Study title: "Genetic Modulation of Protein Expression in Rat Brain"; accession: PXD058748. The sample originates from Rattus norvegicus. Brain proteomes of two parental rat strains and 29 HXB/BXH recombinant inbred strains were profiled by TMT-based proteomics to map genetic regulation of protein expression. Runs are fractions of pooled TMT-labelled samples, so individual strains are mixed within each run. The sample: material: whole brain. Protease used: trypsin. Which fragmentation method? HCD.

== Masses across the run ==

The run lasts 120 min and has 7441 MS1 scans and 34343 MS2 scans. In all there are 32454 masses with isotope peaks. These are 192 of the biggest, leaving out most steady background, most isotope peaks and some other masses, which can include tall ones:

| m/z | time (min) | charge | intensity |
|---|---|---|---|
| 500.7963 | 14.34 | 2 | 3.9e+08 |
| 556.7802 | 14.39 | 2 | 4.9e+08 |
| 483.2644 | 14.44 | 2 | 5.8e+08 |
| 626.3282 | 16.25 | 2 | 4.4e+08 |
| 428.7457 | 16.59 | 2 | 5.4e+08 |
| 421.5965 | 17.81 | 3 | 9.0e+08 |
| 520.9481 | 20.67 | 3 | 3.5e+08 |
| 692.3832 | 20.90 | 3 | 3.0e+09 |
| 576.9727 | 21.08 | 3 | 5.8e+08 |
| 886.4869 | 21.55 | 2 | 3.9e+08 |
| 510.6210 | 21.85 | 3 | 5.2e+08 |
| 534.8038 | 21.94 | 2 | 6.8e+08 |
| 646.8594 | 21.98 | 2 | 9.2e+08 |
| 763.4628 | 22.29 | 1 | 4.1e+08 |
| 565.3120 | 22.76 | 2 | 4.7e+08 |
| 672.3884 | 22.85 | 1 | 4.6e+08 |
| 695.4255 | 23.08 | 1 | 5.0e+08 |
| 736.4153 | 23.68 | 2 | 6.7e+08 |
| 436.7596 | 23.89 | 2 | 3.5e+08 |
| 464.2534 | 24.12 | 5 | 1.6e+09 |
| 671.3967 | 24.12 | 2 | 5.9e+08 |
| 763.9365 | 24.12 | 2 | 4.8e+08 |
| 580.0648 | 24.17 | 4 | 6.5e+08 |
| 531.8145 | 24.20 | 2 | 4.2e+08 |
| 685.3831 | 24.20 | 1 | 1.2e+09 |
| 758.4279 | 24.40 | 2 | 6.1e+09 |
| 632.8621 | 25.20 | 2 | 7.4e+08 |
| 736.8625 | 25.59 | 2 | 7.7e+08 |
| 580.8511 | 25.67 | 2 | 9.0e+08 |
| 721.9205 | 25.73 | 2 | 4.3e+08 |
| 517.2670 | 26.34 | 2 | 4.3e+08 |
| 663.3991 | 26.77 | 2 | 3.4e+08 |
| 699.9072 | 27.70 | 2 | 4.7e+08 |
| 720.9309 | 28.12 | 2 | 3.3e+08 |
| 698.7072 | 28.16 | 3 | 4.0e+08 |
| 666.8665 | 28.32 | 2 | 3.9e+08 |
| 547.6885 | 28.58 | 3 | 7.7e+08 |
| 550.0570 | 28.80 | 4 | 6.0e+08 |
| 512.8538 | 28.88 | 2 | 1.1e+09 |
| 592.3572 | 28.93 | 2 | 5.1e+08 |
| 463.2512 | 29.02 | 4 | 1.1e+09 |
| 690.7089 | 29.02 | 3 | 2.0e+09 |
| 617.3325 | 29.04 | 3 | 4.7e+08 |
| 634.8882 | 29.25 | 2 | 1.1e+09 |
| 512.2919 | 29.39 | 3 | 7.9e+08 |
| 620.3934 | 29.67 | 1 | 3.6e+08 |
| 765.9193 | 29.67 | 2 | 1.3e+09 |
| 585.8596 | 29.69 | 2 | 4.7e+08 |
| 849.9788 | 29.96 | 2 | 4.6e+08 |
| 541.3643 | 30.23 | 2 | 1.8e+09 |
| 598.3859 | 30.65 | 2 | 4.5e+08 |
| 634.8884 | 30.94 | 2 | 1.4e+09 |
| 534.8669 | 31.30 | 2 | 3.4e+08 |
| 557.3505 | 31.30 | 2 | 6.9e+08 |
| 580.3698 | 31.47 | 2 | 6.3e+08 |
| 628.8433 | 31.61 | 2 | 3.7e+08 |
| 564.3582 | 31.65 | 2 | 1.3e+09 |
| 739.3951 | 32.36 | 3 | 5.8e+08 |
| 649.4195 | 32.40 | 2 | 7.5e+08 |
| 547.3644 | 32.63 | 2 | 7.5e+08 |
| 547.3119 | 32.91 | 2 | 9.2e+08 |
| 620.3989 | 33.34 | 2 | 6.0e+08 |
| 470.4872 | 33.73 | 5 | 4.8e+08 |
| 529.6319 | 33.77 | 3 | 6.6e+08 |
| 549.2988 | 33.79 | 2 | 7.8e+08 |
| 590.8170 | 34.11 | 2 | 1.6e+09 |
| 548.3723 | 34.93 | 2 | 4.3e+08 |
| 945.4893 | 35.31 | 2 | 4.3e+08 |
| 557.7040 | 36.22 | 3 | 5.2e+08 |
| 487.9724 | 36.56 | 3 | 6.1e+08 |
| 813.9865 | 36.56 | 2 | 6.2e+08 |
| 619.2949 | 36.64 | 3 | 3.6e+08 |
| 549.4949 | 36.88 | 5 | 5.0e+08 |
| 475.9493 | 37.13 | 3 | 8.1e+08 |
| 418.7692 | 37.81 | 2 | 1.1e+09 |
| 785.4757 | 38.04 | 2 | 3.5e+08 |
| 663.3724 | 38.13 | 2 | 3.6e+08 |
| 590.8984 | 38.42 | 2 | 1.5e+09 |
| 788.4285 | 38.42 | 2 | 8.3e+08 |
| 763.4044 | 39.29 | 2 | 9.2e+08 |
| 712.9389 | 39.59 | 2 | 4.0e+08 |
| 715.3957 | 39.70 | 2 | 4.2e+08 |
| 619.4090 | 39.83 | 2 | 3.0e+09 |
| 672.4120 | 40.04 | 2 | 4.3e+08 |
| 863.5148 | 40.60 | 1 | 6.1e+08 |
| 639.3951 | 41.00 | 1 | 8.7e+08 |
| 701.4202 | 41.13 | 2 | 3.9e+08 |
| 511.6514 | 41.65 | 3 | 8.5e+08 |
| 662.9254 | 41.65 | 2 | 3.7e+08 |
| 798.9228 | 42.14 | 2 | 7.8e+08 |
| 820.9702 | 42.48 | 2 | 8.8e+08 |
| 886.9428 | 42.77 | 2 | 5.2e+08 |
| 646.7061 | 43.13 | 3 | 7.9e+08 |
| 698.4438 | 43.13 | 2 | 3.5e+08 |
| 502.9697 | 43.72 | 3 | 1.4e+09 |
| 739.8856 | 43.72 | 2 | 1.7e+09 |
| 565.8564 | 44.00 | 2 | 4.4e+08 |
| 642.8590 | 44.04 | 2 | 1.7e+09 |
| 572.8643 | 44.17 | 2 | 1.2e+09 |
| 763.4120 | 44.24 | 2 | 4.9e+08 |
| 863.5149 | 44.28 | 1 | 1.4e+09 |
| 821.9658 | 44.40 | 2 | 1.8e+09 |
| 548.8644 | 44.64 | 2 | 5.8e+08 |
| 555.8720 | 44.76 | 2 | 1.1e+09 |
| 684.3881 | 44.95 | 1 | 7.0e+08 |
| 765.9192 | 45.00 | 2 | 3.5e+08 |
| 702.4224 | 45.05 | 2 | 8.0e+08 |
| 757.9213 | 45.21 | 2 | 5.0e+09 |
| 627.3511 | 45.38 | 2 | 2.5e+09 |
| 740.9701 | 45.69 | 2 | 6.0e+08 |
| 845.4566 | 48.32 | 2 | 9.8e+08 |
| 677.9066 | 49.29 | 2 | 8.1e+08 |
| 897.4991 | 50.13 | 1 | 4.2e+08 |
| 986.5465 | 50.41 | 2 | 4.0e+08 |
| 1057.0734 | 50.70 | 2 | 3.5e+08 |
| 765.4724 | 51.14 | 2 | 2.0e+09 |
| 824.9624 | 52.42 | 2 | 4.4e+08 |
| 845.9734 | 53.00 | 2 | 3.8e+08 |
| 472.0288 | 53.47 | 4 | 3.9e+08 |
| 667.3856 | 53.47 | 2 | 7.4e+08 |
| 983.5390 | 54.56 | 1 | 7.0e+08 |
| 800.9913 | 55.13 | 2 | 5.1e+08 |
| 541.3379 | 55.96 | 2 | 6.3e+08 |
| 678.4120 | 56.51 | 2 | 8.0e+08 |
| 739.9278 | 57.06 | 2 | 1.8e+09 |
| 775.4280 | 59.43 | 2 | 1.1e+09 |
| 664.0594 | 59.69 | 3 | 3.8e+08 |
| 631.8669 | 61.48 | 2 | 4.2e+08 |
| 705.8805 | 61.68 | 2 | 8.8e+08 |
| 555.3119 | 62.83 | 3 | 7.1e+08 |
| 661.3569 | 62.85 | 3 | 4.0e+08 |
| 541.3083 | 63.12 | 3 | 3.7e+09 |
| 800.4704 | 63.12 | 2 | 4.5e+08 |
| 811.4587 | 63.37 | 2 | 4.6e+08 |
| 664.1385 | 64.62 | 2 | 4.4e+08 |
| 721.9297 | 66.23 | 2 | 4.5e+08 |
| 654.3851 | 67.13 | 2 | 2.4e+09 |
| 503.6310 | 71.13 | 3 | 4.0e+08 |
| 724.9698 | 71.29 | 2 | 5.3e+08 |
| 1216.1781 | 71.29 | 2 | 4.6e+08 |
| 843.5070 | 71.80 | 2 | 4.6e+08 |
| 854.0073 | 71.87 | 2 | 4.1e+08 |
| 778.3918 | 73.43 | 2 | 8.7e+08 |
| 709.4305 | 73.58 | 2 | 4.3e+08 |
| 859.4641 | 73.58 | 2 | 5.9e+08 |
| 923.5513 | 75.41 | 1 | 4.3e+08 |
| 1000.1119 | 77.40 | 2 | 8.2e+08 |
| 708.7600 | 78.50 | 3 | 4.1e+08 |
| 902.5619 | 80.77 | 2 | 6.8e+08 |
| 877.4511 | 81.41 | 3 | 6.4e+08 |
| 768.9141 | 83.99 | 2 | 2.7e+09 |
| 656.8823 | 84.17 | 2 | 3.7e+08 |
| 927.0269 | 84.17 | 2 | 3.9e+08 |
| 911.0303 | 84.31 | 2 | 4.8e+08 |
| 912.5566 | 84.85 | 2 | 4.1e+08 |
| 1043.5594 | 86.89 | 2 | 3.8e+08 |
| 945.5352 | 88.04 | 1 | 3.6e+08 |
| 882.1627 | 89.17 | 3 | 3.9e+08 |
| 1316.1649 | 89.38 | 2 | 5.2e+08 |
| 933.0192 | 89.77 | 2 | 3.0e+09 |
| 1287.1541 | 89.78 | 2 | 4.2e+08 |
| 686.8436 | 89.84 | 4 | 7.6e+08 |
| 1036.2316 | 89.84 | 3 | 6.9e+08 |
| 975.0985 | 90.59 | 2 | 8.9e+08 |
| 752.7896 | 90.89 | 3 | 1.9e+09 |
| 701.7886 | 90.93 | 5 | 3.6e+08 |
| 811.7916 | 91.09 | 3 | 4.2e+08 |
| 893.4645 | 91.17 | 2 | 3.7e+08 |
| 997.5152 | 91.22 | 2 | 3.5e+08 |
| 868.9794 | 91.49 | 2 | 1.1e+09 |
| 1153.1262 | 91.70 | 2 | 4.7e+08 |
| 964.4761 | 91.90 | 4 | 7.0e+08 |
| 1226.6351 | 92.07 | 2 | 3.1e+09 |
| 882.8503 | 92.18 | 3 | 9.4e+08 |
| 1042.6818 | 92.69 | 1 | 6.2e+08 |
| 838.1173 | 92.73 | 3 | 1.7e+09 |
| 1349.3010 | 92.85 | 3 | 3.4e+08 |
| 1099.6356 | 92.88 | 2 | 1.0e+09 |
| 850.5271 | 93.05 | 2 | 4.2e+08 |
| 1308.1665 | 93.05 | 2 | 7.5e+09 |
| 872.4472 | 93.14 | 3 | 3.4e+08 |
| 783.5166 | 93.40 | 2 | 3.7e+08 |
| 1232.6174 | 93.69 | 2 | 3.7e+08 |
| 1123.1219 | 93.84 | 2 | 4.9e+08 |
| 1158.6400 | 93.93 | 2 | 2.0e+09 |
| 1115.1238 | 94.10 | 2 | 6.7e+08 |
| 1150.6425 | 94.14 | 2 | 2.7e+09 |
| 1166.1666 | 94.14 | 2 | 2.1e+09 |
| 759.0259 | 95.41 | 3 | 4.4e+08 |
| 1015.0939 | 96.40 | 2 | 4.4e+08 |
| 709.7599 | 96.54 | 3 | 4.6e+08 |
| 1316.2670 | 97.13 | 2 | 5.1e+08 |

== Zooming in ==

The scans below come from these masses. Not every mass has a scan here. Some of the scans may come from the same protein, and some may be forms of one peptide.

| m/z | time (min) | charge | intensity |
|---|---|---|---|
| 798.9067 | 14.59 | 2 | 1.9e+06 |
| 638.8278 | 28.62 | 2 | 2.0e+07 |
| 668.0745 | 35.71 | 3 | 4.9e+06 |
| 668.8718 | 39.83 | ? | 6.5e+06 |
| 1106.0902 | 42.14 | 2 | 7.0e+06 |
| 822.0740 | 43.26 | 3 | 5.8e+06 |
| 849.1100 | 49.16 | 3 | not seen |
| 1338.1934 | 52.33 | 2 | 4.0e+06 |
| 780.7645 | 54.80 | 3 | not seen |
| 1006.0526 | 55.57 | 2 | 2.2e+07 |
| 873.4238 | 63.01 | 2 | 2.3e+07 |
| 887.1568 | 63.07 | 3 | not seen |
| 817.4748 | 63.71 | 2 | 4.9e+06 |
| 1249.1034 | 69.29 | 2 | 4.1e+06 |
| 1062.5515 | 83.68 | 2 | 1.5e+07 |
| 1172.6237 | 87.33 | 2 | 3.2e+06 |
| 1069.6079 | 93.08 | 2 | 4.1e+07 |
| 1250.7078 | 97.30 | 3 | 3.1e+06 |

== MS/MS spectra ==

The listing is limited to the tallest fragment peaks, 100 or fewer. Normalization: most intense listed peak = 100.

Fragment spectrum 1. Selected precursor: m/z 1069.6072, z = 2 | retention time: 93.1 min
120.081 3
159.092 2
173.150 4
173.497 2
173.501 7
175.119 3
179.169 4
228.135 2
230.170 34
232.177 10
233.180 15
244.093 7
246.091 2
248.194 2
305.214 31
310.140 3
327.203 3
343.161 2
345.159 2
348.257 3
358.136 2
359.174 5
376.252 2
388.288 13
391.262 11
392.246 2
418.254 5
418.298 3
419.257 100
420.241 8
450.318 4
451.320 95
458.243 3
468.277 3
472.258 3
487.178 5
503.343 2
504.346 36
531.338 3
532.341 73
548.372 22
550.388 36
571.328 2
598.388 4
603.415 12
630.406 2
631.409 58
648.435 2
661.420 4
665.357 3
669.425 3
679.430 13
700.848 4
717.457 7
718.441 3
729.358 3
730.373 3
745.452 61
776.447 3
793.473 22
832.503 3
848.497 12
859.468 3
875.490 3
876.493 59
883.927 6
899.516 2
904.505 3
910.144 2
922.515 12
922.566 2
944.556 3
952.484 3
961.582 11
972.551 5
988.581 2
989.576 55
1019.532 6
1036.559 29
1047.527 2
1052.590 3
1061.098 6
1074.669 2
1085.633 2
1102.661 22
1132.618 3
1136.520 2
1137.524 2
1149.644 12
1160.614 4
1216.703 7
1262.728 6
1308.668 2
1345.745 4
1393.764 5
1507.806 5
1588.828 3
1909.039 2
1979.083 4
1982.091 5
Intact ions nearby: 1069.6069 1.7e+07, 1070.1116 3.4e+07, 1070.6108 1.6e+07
Peaks accounted for:
ion	m/z
int IN	228.135
int NE	244.093
int NM	246.091
tag ion	305.214
int IVN	327.203
int NEV	343.161
int VNM	345.159
int NEN	358.136
int NML	359.174
a1	391.262
b1	419.257
y1	451.320
int IVNM	458.243
int NMLI	472.258
int NENE	487.178
a2	504.346
b2	532.341
y2	550.388
a3	603.415
b3	631.409
y3-18	661.420
y3	679.430
a4	717.457
b4	745.452
y4-17	776.447
y4	793.473
a5	848.497
b5-17	859.468
b5	876.493
y5-18	904.505
y5	922.515
a6	961.582
b6-17	972.551
b6	989.576
y6-17	1019.532
y6	1036.559
p-17^2+	1061.098
a7	1074.669
b7-17	1085.633
b7	1102.661
y7-17	1132.618
y7	1149.644
b8	1216.703
y8	1262.728
b9	1345.745
y9	1393.764
y10	1507.806
b11	1588.828
Peptide matches: {"[TMTpro]-NIVNMLINENEVK[TMTpro]": "99%"}

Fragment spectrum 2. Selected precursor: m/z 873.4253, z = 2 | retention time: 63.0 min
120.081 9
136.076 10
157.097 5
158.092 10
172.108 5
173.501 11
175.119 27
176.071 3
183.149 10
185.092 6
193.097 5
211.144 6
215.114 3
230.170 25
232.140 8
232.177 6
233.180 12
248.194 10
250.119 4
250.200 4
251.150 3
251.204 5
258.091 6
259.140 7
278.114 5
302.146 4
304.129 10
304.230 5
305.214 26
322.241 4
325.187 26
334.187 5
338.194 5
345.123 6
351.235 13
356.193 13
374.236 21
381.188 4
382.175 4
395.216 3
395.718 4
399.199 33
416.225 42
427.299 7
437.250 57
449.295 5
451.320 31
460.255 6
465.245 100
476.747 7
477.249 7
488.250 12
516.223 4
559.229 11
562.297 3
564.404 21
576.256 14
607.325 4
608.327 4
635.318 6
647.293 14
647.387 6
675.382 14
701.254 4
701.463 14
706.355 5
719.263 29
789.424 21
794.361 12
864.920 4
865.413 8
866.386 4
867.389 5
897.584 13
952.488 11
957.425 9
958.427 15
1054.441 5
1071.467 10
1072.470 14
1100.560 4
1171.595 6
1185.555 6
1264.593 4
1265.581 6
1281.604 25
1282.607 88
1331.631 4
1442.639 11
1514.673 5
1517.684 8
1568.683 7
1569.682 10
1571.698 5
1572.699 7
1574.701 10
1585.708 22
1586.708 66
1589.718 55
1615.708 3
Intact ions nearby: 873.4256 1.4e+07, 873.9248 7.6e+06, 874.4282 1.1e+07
Peaks accounted for:
ion	m/z
Imm-F	120.081
Imm-Y	136.076
y1-17	158.092
y1	175.119
y2-17	215.114
y2	232.140
y3-17	302.146
tag ion	305.214
int PLN	325.187
int C[Carbamidomethyl]PS	345.123
int YFA	382.175
y4-17	399.199
y4	416.225
a1	437.250
b1	465.245
int PLNY	488.250
y5-17	559.229
b2	562.297
y5	576.256
int PLNYF	635.318
y6	647.293
a3	647.387
b3	675.382
int PLNYFA	706.355
b4	789.424
y7	794.361
b5	952.488
y8	957.425
y9-17	1054.441
y9	1071.467
y11	1281.604
Peptide matches: {"[TMTpro]-C[Carbamidomethyl]PLNYFAC[Carbamidomethyl]PSGR": "99%"}

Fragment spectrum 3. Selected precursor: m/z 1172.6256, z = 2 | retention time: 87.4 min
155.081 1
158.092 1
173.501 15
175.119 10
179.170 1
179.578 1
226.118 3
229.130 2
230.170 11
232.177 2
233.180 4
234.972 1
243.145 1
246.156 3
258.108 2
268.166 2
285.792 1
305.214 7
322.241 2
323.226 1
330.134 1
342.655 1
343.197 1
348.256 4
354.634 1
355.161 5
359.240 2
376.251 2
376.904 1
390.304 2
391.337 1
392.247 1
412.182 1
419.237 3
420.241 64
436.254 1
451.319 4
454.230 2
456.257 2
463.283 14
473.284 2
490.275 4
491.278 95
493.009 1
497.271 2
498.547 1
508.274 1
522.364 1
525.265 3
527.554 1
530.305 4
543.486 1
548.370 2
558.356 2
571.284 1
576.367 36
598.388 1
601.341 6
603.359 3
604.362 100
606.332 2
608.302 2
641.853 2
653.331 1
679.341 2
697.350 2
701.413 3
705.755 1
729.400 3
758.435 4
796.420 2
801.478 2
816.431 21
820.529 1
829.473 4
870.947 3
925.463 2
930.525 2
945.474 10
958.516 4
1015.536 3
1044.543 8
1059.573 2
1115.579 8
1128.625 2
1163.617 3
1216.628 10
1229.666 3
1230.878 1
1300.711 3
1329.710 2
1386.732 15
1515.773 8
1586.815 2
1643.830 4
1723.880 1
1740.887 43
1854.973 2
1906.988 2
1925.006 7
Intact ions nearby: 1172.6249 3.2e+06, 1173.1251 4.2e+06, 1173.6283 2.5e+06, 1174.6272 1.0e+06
Peaks accounted for:
ion	m/z
int PG	155.081
y1-17	158.092
y1	175.119
int PGA	226.118
y2-17	229.130
y2	246.156
int GAE	258.108
int LPG	268.166
tag ion	305.214
int GLTA	343.197
int PGAE	355.161
y3	359.240
a1	392.247
int PGAEG	412.182
b1	420.241
y4-17	456.257
a2	463.283
y4	473.284
b2	491.278
int PGAEGL	525.265
y5	530.305
a3	576.367
y6	601.341
b3	604.362
b4	701.413
y7	729.400
b5	758.435
a6	801.478
y8	816.431
b6	829.473
y18^2+	870.947
a7	930.525
y9	945.474
b7	958.516
b8	1015.536
y10	1044.543
y11	1115.579
b9	1128.625
p-18^2+	1163.617
y12	1216.628
b10	1229.666
b11	1300.711
y13	1329.710
y14	1386.732
y15	1515.773
y16	1586.815
y17	1643.830
y18	1740.887
y20-18	1906.988
y20	1925.006
Peptide matches: {"[TMTpro]-DALPGAEGLTAVESQAGNLAR": "99%"}

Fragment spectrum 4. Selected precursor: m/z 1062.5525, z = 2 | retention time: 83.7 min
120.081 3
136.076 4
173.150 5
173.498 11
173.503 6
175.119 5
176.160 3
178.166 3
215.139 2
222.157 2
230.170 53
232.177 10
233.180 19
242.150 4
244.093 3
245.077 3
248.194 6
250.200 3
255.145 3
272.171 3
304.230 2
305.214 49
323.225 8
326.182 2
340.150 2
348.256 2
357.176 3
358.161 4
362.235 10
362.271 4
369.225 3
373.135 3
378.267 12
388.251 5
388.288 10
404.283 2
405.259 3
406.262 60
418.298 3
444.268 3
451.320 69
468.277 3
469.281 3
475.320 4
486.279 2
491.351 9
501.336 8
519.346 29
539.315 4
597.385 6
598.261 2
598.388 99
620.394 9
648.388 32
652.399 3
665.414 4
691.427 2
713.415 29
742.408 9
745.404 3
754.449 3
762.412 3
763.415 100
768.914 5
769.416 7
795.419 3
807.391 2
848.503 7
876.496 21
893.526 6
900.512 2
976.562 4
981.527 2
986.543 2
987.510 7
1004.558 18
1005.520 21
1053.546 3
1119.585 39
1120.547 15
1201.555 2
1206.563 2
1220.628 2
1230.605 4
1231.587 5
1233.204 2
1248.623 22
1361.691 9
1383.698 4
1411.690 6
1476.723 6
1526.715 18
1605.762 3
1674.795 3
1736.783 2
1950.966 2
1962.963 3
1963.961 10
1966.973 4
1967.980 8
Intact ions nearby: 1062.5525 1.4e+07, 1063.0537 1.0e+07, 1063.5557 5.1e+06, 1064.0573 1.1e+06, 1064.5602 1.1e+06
Peaks accounted for:
ion	m/z
Imm-F	120.081
Imm-Y	136.076
int LQ	242.150
int QD	244.093
int ED	245.077
tag ion	305.214
int LED-18	340.150
int DLQ	357.176
int LED	358.161
int QDE	373.135
a1	378.267
b1	406.262
y1	451.320
a2	491.351
b2-18	501.336
b2	519.346
y2	598.388
a3	620.394
b3	648.388
y3	713.415
b4-18	745.404
b4	763.415
a5	848.503
b5	876.496
a6	976.562
b6-18	986.543
y5-18	987.510
b6	1004.558
y5	1005.520
p-18^2+	1053.546
b7	1119.585
y6	1120.547
a8	1220.628
b8-18	1230.605
b8	1248.623
y8	1361.691
a9	1383.698
b9	1411.690
y9	1476.723
b10	1526.715
y10	1605.762
Peptide matches: {"[TMTpro]-TLEDLQDEYDFK[TMTpro]": "99%"}

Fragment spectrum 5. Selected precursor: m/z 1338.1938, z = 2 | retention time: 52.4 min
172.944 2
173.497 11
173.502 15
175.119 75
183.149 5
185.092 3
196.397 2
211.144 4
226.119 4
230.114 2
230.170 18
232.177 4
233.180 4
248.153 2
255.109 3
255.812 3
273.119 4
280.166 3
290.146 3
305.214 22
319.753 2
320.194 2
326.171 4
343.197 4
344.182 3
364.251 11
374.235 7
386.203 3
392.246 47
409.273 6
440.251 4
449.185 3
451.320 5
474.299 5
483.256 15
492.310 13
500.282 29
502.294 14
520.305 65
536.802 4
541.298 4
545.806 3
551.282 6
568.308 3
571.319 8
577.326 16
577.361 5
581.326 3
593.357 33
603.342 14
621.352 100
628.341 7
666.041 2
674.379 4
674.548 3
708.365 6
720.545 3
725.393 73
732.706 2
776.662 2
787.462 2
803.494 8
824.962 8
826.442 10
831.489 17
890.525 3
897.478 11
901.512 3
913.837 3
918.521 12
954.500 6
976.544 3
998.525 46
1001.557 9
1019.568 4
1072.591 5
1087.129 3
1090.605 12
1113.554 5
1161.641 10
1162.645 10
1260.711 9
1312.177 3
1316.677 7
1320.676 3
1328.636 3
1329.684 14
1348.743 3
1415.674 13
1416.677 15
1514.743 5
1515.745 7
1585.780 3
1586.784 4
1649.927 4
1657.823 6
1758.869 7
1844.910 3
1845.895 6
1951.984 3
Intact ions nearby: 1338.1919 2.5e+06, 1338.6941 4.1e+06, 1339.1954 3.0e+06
Peaks accounted for:
ion	m/z
y1	175.119
int PL-28	183.149
int PL	211.144
int PGA	226.119
int QT	230.114
y2-17	273.119
y2	290.146
tag ion	305.214
int PLD	326.171
int TAAV	343.197
a1	364.251
y3-17	386.203
b1	392.246
int QTPL	440.251
y4-17	483.256
a2	492.310
y4	500.282
b2-18	502.294
b2	520.305
int PLSTAA	541.298
int PGAPLD	551.282
y5	571.319
a3	593.357
b3-18	603.342
b3	621.352
y6	628.341
y7-17	708.365
y7	725.393
a5	803.494
y8	826.442
b5	831.489
a6	890.525
y9	897.478
b6	918.521
y10	998.525
b7-18	1001.557
b7	1019.568
b8-18	1072.591
b8	1090.605
y11	1113.554
b9	1161.641
b9 13C	1162.645
b10	1260.711
y13	1328.636
p-17^2+	1329.684
y14	1415.674
y14 13C	1416.677
y15	1514.743
y15 13C	1515.745
y16	1585.780
y16 13C	1586.784
y19	1844.910
Peptide matches: {"[TMTpro]-SQTPLSTAAVSSQDTATPGAPLDR": "99%"}

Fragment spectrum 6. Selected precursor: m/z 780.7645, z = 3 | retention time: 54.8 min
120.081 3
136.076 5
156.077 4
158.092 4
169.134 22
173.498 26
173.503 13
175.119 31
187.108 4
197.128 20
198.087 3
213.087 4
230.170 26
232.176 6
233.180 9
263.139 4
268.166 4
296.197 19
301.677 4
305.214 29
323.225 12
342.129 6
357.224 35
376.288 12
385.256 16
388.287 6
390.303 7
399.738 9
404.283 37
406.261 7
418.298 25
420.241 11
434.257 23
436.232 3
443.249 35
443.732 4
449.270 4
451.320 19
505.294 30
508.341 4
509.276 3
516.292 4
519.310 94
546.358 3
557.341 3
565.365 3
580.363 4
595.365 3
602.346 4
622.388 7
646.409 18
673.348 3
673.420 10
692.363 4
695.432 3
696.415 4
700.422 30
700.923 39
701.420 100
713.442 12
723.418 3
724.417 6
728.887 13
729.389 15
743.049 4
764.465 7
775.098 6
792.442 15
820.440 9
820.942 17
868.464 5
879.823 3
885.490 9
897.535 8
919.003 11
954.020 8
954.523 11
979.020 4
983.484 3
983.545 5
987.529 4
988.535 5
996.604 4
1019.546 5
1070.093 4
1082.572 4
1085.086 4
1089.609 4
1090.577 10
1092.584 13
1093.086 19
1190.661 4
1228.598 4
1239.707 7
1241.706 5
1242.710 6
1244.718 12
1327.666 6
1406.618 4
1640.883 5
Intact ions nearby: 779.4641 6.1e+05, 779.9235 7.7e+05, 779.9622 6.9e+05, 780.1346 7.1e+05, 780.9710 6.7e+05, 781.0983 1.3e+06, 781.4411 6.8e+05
Peaks accounted for:
ion	m/z
y1-17	158.092
y1	175.119
int APV	268.166
int VPV	296.197
tag ion	305.214
y6^2+	357.224
y3	385.256
a1	406.261
b1	434.257
y8^2+	443.249
b2	505.294
y5-17	595.365
b3	602.346
a4	673.420
y6-18	695.432
y6-17	696.415
b4	701.420
y6	713.442
p-17^3+	775.098
y16^2+	820.440
y8-17	868.464
y8	885.490
b6	897.535
y19^2+	954.020
y19^2+ 13C	954.523
y9-17	983.484
b7	996.604
y12-17	1228.598
y13-17	1327.666
Peptide matches: {"[TMTpro]-EAPVPVVVSSADGDTARPLR": "99%"}

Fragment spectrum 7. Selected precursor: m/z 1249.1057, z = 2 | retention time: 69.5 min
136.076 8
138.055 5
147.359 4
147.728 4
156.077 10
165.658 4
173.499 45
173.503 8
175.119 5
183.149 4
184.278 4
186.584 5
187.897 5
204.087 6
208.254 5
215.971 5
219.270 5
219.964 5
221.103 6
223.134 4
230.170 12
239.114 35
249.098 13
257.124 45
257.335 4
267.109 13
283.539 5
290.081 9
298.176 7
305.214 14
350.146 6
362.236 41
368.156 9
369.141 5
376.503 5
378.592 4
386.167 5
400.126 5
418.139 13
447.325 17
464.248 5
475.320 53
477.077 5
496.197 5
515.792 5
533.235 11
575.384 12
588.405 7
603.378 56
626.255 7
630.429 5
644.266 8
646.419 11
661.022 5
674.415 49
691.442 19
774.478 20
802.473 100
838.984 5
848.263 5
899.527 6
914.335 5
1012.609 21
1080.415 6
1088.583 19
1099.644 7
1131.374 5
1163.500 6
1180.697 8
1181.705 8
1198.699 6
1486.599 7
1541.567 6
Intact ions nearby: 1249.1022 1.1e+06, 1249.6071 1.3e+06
Peaks accounted for:
ion	m/z
Imm-Y	136.076
y2-18	239.114
int EH-18	249.098
y2	257.124
int EH	267.109
int C[Carbamidomethyl]E	290.081
int PIS	298.176
tag ion	305.214
b1	362.236
y3-18	368.156
y3	386.167
int C[Carbamidomethyl]EQ-18	400.126
int C[Carbamidomethyl]EQ	418.139
a2	447.325
b2	475.320
y4	533.235
a3	575.384
b3	603.378
y5-18	644.266
a4	646.419
b4	674.415
a5	774.478
b5	802.473
b6	899.527
b7	1012.609
b8	1099.644
b9-18	1180.697
b9-18 13C	1181.705
Peptide matches: {"[TMTpro]-GIQAQPISVGYC[Carbamidomethyl]EQEFEHT": "99%"}

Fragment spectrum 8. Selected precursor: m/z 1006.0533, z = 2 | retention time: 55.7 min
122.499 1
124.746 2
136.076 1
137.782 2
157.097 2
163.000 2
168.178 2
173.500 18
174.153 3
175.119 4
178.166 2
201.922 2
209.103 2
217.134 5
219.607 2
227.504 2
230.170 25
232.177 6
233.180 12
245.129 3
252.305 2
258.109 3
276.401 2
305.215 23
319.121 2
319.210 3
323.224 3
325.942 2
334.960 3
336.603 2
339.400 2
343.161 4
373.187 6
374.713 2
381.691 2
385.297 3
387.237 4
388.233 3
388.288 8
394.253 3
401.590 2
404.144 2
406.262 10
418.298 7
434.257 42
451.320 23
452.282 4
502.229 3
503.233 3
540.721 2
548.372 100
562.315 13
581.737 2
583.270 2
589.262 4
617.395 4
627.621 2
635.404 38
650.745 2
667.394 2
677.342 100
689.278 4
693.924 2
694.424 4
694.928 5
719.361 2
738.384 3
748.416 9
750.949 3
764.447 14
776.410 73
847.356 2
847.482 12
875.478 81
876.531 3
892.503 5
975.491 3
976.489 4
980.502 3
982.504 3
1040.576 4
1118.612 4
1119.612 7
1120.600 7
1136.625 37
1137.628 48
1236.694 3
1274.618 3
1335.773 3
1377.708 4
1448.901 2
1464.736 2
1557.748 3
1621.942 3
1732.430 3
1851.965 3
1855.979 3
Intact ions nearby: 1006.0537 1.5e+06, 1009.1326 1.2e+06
Peaks accounted for:
ion	m/z
int PF-28	217.134
int PF	245.129
int QE	258.109
tag ion	305.215
int QDV	343.161
int PFQ	373.187
a1	406.262
b1	434.257
y1	451.320
int PFQE	502.229
y2	548.372
b2	562.315
int PFQES	589.262
y3-18	617.395
y3	635.404
b3	677.342
a4	748.416
y4	764.447
b4	776.410
a5	847.482
b5	875.478
y5	892.503
y7-18	1118.612
y7	1136.625
y7 13C	1137.628
Peptide matches: {"[TMTpro]-EQDVVPFQESPK[TMTpro]": "99%"}

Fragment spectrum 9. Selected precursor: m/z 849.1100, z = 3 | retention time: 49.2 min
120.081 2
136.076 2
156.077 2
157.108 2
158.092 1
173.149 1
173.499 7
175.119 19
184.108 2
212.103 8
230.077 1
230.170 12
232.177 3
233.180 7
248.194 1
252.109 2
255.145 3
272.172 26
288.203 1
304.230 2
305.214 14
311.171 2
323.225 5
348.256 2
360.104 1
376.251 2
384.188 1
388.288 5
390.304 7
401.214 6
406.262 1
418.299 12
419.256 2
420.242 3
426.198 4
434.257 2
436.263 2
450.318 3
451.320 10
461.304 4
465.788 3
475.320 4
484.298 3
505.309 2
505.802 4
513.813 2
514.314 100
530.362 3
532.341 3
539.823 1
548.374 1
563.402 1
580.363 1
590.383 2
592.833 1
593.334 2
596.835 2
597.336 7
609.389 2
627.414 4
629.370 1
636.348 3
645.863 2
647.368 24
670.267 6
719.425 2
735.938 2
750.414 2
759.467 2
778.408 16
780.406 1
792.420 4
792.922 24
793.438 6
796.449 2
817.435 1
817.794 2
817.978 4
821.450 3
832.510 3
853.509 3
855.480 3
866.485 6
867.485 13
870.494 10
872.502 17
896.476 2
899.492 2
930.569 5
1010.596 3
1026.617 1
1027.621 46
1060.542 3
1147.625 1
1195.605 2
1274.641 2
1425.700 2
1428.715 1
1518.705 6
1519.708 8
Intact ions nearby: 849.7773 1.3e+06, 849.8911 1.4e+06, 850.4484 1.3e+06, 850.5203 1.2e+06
Peaks accounted for:
ion	m/z
y1-18	157.108
y1-17	158.092
y1	175.119
int PN-28	184.108
int PN	212.103
int GGD	230.077
tag ion	305.214
int PNV	311.171
int DED	360.104
y3-17	384.188
a1	390.304
y3	401.214
b1	418.299
int PNVD	426.198
y5^2+	465.788
b2	475.320
y6-18^2+	505.309
y6-17^2+	505.802
y6^2+	514.314
int PK[TMTpro]	530.362
b3	532.341
int PPK[TMTpro]	627.414
y8^2+	636.348
b4	647.368
int PNVDED	670.267
a5	750.414
b5	778.408
int PPK[TMTpro]PE	853.509
y5	930.569
y6-17	1010.596
y6	1027.621
b8	1060.542
b10	1274.641
b12	1518.705
b12 13C	1519.708
Peptide matches: {"[TMTpro]-LGGDMAPNVDEDPPK[TMTpro]PER": "99%"}

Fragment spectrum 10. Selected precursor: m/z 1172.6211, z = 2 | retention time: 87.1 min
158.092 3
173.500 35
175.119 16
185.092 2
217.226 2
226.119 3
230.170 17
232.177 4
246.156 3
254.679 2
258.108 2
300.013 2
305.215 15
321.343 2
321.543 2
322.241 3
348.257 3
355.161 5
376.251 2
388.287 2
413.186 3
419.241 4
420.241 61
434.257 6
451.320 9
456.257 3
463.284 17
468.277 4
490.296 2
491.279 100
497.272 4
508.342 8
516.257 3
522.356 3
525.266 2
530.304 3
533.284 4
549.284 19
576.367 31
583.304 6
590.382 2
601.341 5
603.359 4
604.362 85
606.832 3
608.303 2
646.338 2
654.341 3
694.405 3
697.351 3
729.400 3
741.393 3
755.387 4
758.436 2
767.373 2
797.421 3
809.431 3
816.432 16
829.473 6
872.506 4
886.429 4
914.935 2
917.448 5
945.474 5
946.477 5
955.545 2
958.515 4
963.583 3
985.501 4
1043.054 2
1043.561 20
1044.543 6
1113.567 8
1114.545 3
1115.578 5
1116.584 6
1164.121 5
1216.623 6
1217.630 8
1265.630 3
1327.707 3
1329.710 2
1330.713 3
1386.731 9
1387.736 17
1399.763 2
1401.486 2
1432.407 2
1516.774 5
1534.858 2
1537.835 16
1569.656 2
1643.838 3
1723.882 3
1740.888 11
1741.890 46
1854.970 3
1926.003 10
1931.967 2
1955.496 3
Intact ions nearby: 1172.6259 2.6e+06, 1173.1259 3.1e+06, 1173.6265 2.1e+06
Same precursor as scan 3 and at about the same time. Shared peaks include that scan's y9, y10, y11, y12, y13, y14, y17 and y18.
Peaks accounted for:
ion	m/z
y1-17	158.092
y1	175.119
int PGA	226.119
y2	246.156
int GAE	258.108
tag ion	305.215
int PGAE	355.161
b1	420.241
y4-17	456.257
a2	463.284
b2	491.279
int PGAEGL	525.266
y5	530.304
y11-18^2+	549.284
a3	576.367
y6	601.341
b3	604.362
y7	729.400
b5	758.436
y8	816.432
b6	829.473
y9	945.474
y9 13C	946.477
b7	958.515
y10	1044.543
y11	1115.578
y11 13C	1116.584
p-17^2+	1164.121
y12	1216.623
y12 13C	1217.630
y13	1329.710
y13 13C	1330.713
y14	1386.731
b12	1399.763
y17	1643.838
y18	1740.888
Peptide matches: {"[TMTpro]-DALPGAEGLTAVESQAGNLAR": "99%"}

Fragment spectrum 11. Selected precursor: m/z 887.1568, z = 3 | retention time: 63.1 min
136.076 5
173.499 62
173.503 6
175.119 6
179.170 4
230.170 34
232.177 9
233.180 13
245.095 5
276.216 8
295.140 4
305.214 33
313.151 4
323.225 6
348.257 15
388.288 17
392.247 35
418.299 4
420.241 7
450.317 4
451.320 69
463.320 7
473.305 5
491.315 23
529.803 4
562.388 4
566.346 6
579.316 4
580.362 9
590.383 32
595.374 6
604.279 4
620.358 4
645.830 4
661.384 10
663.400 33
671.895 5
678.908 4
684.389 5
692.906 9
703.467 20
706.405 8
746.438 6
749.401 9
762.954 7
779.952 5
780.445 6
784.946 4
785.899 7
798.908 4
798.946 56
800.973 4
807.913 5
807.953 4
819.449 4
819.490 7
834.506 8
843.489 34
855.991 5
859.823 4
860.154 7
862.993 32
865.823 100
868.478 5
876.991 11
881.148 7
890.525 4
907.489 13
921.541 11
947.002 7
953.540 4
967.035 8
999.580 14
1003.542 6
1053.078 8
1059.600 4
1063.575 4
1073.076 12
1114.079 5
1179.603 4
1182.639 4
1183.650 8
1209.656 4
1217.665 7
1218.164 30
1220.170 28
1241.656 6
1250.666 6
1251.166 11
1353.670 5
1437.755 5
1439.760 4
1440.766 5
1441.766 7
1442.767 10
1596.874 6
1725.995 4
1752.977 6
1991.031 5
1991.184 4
Peaks accounted for:
ion	m/z
tag ion	305.214
b1	392.247
y1	451.320
a2	463.320
b2-18	473.305
b2	491.315
b7^2+	529.803
a3	562.388
y2	566.346
b3	590.383
y3	663.400
b10-17^2+	684.389
b10^2+	692.906
b4	703.467
y4-64	746.438
b12^2+	798.946
b5	834.506
y5-64	843.489
p-64^3+	865.823
b14-17^2+	868.478
b14^2+	876.991
p-18^3+	881.148
y5	907.489
b6	921.541
y7-64	999.580
y7	1063.575
b12	1596.874
b14	1752.977
Peptide matches: {"[TMTpro]-SVVLMSHLGRPDGVPM[Oxidation]PDK[TMTpro]": "99%"}

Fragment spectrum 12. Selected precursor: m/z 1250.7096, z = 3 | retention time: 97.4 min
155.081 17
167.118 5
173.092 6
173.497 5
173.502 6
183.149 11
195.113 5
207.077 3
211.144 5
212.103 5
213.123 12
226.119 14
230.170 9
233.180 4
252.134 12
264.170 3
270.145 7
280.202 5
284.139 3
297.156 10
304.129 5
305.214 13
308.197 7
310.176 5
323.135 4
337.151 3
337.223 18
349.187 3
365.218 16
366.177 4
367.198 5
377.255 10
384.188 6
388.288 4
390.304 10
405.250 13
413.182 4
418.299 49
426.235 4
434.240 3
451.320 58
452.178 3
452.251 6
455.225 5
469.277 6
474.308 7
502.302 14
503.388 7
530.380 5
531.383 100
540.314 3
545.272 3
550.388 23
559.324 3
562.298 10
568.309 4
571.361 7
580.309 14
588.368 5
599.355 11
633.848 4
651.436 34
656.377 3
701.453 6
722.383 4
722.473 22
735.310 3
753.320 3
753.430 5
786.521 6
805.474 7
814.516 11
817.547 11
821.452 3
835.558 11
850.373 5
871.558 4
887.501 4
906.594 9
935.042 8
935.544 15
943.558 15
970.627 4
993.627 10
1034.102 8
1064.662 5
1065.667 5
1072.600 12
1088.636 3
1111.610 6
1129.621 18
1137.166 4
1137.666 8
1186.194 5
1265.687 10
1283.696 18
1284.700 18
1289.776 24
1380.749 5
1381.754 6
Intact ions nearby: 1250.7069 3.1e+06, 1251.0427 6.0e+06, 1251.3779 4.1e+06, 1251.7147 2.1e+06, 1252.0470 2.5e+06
Peaks accounted for:
ion	m/z
int GP	155.081
int PP-28	167.118
int AT	173.092
int LP-28	183.149
int PP	195.113
int LP	211.144
int GPG	212.103
int QP	226.119
int PGP	252.134
int PW	284.139
int PQA	297.156
tag ion	305.214
int PPL	308.197
int PGPP	349.187
int PLPG	365.218
int PQAS	384.188
a1	390.304
int PPPL	405.250
int PWE	413.182
b1	418.299
int PLSQ	426.235
y1	451.320
int PGPLS	452.251
int PQASA	455.225
int PPPPL	502.302
a2	503.388
b2	531.383
y2	550.388
int PPPLPG	559.324
int PQASAL	568.309
int PGPLSQ	580.309
int PPPPPL	599.355
y3	651.436
y4	722.473
a4	786.521
b4	814.516
y5-18	817.547
y5	835.558
y6	906.594
y16^2+	935.042
y16^2+ 13C	935.544
b5	943.558
y7	993.627
y8	1064.662
y8 13C	1065.667
b6	1072.600
y19^2+	1088.636
b7-18	1111.610
b7	1129.621
y20^2+	1137.166
y20^2+ 13C	1137.666
b9-18	1265.687
b9	1283.696
b9 13C	1284.700
y10	1289.776
b10	1380.749
b10 13C	1381.754
Peptide matches: {"[TMTpro]-LLPWEEGPGPPPPPLPGPLSQPQASALATVK[TMTpro]": "99%"}

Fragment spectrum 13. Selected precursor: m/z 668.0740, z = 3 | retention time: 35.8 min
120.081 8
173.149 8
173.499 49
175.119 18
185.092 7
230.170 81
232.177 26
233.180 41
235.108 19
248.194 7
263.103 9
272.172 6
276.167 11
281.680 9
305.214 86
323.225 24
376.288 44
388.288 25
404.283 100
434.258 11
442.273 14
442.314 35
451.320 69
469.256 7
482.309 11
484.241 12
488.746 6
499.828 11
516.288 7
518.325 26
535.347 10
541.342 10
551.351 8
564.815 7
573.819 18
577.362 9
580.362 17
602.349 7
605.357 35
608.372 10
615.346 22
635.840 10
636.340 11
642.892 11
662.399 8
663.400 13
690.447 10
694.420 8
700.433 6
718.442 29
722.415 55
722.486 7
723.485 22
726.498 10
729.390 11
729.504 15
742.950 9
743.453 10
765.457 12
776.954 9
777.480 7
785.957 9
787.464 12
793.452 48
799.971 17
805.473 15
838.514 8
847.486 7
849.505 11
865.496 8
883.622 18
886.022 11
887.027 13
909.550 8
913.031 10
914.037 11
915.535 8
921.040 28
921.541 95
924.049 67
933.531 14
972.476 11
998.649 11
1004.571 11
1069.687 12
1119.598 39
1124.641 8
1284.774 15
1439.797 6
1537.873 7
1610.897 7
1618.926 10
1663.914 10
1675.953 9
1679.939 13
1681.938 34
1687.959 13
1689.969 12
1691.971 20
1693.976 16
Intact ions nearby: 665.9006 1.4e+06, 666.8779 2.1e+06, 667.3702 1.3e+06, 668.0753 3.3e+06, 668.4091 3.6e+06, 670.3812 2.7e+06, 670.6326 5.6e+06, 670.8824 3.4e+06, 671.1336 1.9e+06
Peaks accounted for:
ion	m/z
tag ion	305.214
a1	376.288
b1	404.283
y2^2+	442.314
y1	451.320
y3^2+	499.828
b2	518.325
y4^2+	535.347
a3	577.362
b3	605.357
y6^2+	642.892
p-17^3+	662.399
a4	690.447
b4-18	700.433
b4	718.442
y8^2+	742.950
y8^2+ 13C	743.453
a5	777.480
b5-18	787.464
y9^2+	799.971
b5	805.473
y2	883.622
b6	933.531
y3	998.649
b7	1004.571
y4	1069.687
b8	1119.598
y6	1284.774
Peptide matches: {"[TMTpro]-VNSLSQADK[TMTpro]K[TMTpro]": "99%"}

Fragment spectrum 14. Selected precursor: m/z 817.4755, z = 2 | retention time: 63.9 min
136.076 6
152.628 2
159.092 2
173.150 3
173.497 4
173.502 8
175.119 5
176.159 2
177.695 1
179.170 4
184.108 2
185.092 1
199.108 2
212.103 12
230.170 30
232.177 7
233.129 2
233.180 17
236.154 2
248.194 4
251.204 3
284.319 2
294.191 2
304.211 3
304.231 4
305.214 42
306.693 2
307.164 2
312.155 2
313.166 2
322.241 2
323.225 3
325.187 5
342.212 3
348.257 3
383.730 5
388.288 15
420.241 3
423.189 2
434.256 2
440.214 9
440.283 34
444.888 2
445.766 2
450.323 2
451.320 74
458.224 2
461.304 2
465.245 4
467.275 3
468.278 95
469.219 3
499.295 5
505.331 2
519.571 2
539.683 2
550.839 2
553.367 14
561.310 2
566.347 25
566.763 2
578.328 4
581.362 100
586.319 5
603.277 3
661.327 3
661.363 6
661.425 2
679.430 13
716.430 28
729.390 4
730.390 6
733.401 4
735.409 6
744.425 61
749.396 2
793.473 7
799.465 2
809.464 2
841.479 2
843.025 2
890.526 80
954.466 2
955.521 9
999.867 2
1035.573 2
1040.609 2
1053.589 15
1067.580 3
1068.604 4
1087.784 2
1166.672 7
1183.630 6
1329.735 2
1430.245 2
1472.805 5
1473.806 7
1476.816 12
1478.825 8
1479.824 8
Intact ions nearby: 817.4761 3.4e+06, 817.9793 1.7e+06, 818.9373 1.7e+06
Peaks accounted for:
ion	m/z
Imm-Y	136.076
int PN-28	184.108
int PN	212.103
tag ion	305.214
int PNI	325.187
int PNID	440.214
a1	440.283
y5^2+	445.766
y1	451.320
b1	468.278
a2	553.367
y2	566.347
b2	581.362
y3-18	661.425
y3	679.430
a3	716.430
b3	744.425
y4	793.473
b4	841.479
y5	890.526
b5	955.521
y6-18	1035.573
a6	1040.609
y6	1053.589
b6	1068.604
y7	1166.672
b7	1183.630
Peptide matches: {"[TMTpro]-YLYPNIDK[TMTpro]": "90%"}

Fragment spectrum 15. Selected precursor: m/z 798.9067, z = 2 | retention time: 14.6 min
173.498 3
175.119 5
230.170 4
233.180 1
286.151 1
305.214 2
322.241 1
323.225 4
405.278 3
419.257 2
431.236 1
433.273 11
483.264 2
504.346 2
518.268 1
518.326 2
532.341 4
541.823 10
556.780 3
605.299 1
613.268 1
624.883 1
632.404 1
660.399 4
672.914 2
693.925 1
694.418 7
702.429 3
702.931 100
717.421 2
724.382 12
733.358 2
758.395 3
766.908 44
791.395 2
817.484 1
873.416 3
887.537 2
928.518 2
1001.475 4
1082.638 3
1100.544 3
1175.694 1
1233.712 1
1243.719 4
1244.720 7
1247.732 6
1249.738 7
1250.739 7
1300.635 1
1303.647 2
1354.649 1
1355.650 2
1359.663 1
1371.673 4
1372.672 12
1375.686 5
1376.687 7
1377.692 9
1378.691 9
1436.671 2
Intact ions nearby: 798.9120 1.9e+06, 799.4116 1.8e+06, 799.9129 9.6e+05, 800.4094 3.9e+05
Peaks accounted for:
ion	m/z
y1	175.119
y2-17	286.151
tag ion	305.214
a1	405.278
y3	431.236
b1	433.273
a2	504.346
y4	518.268
b2	532.341
y5	605.299
a3	632.404
b3	660.399
b4	717.421
y6	733.358
p-64^2+	766.908
y8-64	873.416
b6-64	928.518
y9-64	1001.475
y10-64	1100.544
Peptide matches: {"[TMTpro]-QVQGM[Oxidation]QSSQQR": "90%"}

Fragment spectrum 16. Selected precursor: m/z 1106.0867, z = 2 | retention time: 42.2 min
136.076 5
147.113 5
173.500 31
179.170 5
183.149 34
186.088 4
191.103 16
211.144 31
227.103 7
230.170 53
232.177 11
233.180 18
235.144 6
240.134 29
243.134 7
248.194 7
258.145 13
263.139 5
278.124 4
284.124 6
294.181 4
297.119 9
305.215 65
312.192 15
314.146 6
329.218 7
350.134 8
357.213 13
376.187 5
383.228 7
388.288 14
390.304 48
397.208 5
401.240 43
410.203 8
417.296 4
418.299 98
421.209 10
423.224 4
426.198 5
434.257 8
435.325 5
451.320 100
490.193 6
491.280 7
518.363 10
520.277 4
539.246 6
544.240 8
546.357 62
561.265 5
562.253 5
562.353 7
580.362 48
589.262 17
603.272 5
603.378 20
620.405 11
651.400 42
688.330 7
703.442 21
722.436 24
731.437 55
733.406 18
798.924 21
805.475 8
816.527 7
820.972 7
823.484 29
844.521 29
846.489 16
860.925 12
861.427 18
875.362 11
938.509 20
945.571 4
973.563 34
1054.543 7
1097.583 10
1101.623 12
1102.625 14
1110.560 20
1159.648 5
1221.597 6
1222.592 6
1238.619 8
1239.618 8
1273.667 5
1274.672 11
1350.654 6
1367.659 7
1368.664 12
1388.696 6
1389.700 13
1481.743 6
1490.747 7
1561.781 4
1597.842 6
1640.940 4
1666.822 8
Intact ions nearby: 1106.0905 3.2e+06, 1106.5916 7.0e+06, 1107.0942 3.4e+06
Peaks accounted for:
ion	m/z
int QG	186.088
int LE	243.134
tag ion	305.215
int QGQ	314.146
a1	390.304
b1	418.299
y1	451.320
a2	518.363
b2	546.357
y2-18	562.353
y2	580.362
b3	603.378
y3	651.400
a4	703.442
y4	722.436
b4	731.437
y5-18	805.475
a5	816.527
y5	823.484
b5	844.521
y6	938.509
a6	945.571
b6	973.563
p-17^2+	1097.583
b7	1101.623
b7 13C	1102.625
y8	1110.560
y9-17	1221.597
y9-17 13C	1222.592
y9	1238.619
y9 13C	1239.618
b9	1273.667
y10	1367.659
b10	1388.696
Peptide matches: {"[TMTpro]-LQGQLEQGDDTAAEK[TMTpro]": "99%"}

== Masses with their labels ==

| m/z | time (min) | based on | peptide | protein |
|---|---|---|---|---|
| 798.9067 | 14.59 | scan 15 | [TMTpro]-QVQGM[Oxidation]QSSQQR | Atp6v1g2 |
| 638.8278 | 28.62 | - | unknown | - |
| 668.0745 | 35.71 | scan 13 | [TMTpro]-VNSLSQADK[TMTpro]K[TMTpro] | Pitrm1 |
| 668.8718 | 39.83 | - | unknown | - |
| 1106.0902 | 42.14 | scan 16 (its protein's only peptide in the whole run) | [TMTpro]-LQGQLEQGDDTAAEK[TMTpro] | Abcf1 (rests on one peptide) |
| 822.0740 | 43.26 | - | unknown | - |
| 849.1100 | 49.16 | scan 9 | [TMTpro]-LGGDMAPNVDEDPPK[TMTpro]PER | Lmtk3 |
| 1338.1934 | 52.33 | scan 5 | [TMTpro]-SQTPLSTAAVSSQDTATPGAPLDR | a variant or close relative of Rims1 |
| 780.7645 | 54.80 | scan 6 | [TMTpro]-EAPVPVVVSSADGDTARPLR | Lmtk3 |
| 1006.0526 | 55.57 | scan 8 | [TMTpro]-EQDVVPFQESPK[TMTpro] | Shank1 |
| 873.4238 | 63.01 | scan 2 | [TMTpro]-C[Carbamidomethyl]PLNYFAC[Carbamidomethyl]PSGR | Lrp1 |
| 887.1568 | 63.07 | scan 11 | [TMTpro]-SVVLMSHLGRPDGVPM[Oxidation]PDK[TMTpro] | Pgk1 |
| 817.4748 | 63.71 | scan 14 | [TMTpro]-YLYPNIDK[TMTpro] | Stat1 |
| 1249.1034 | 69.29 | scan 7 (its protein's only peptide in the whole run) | [TMTpro]-GIQAQPISVGYC[Carbamidomethyl]EQEFEHT | Hexa (rests on one peptide) |
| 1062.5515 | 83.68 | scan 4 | [TMTpro]-TLEDLQDEYDFK[TMTpro] | Stat1 |
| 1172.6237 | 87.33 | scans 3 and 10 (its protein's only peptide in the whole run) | [TMTpro]-DALPGAEGLTAVESQAGNLAR | Abca2 (rests on one peptide) |
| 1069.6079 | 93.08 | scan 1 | [TMTpro]-NIVNMLINENEVK[TMTpro] | a variant or close relative of Daam1 |
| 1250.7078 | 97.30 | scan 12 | [TMTpro]-LLPWEEGPGPPPPPLPGPLSQPQASALATVK[TMTpro] | Shank1 |

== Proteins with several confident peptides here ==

- Scans 4 and 14: 2 peptides of Signal transducer and activator of transcription 1 (Stat1, A0A0G2JX93). These scans cover residues 606-617 and 1064-1071 of its 1205 residues.
- Scans 6 and 9: 2 peptides of non-specific serine/threonine protein kinase (Lmtk3, F1LSB5). These scans cover residues 1182-1199 and 1298-1317 of its 1450 residues.
- Scans 8 and 12: 2 peptides of SH3 and multiple ankyrin repeat domains protein 1 (Shank1, Q9WV48). These scans cover residues 404-415 and 1843-1873 of its 2167 residues.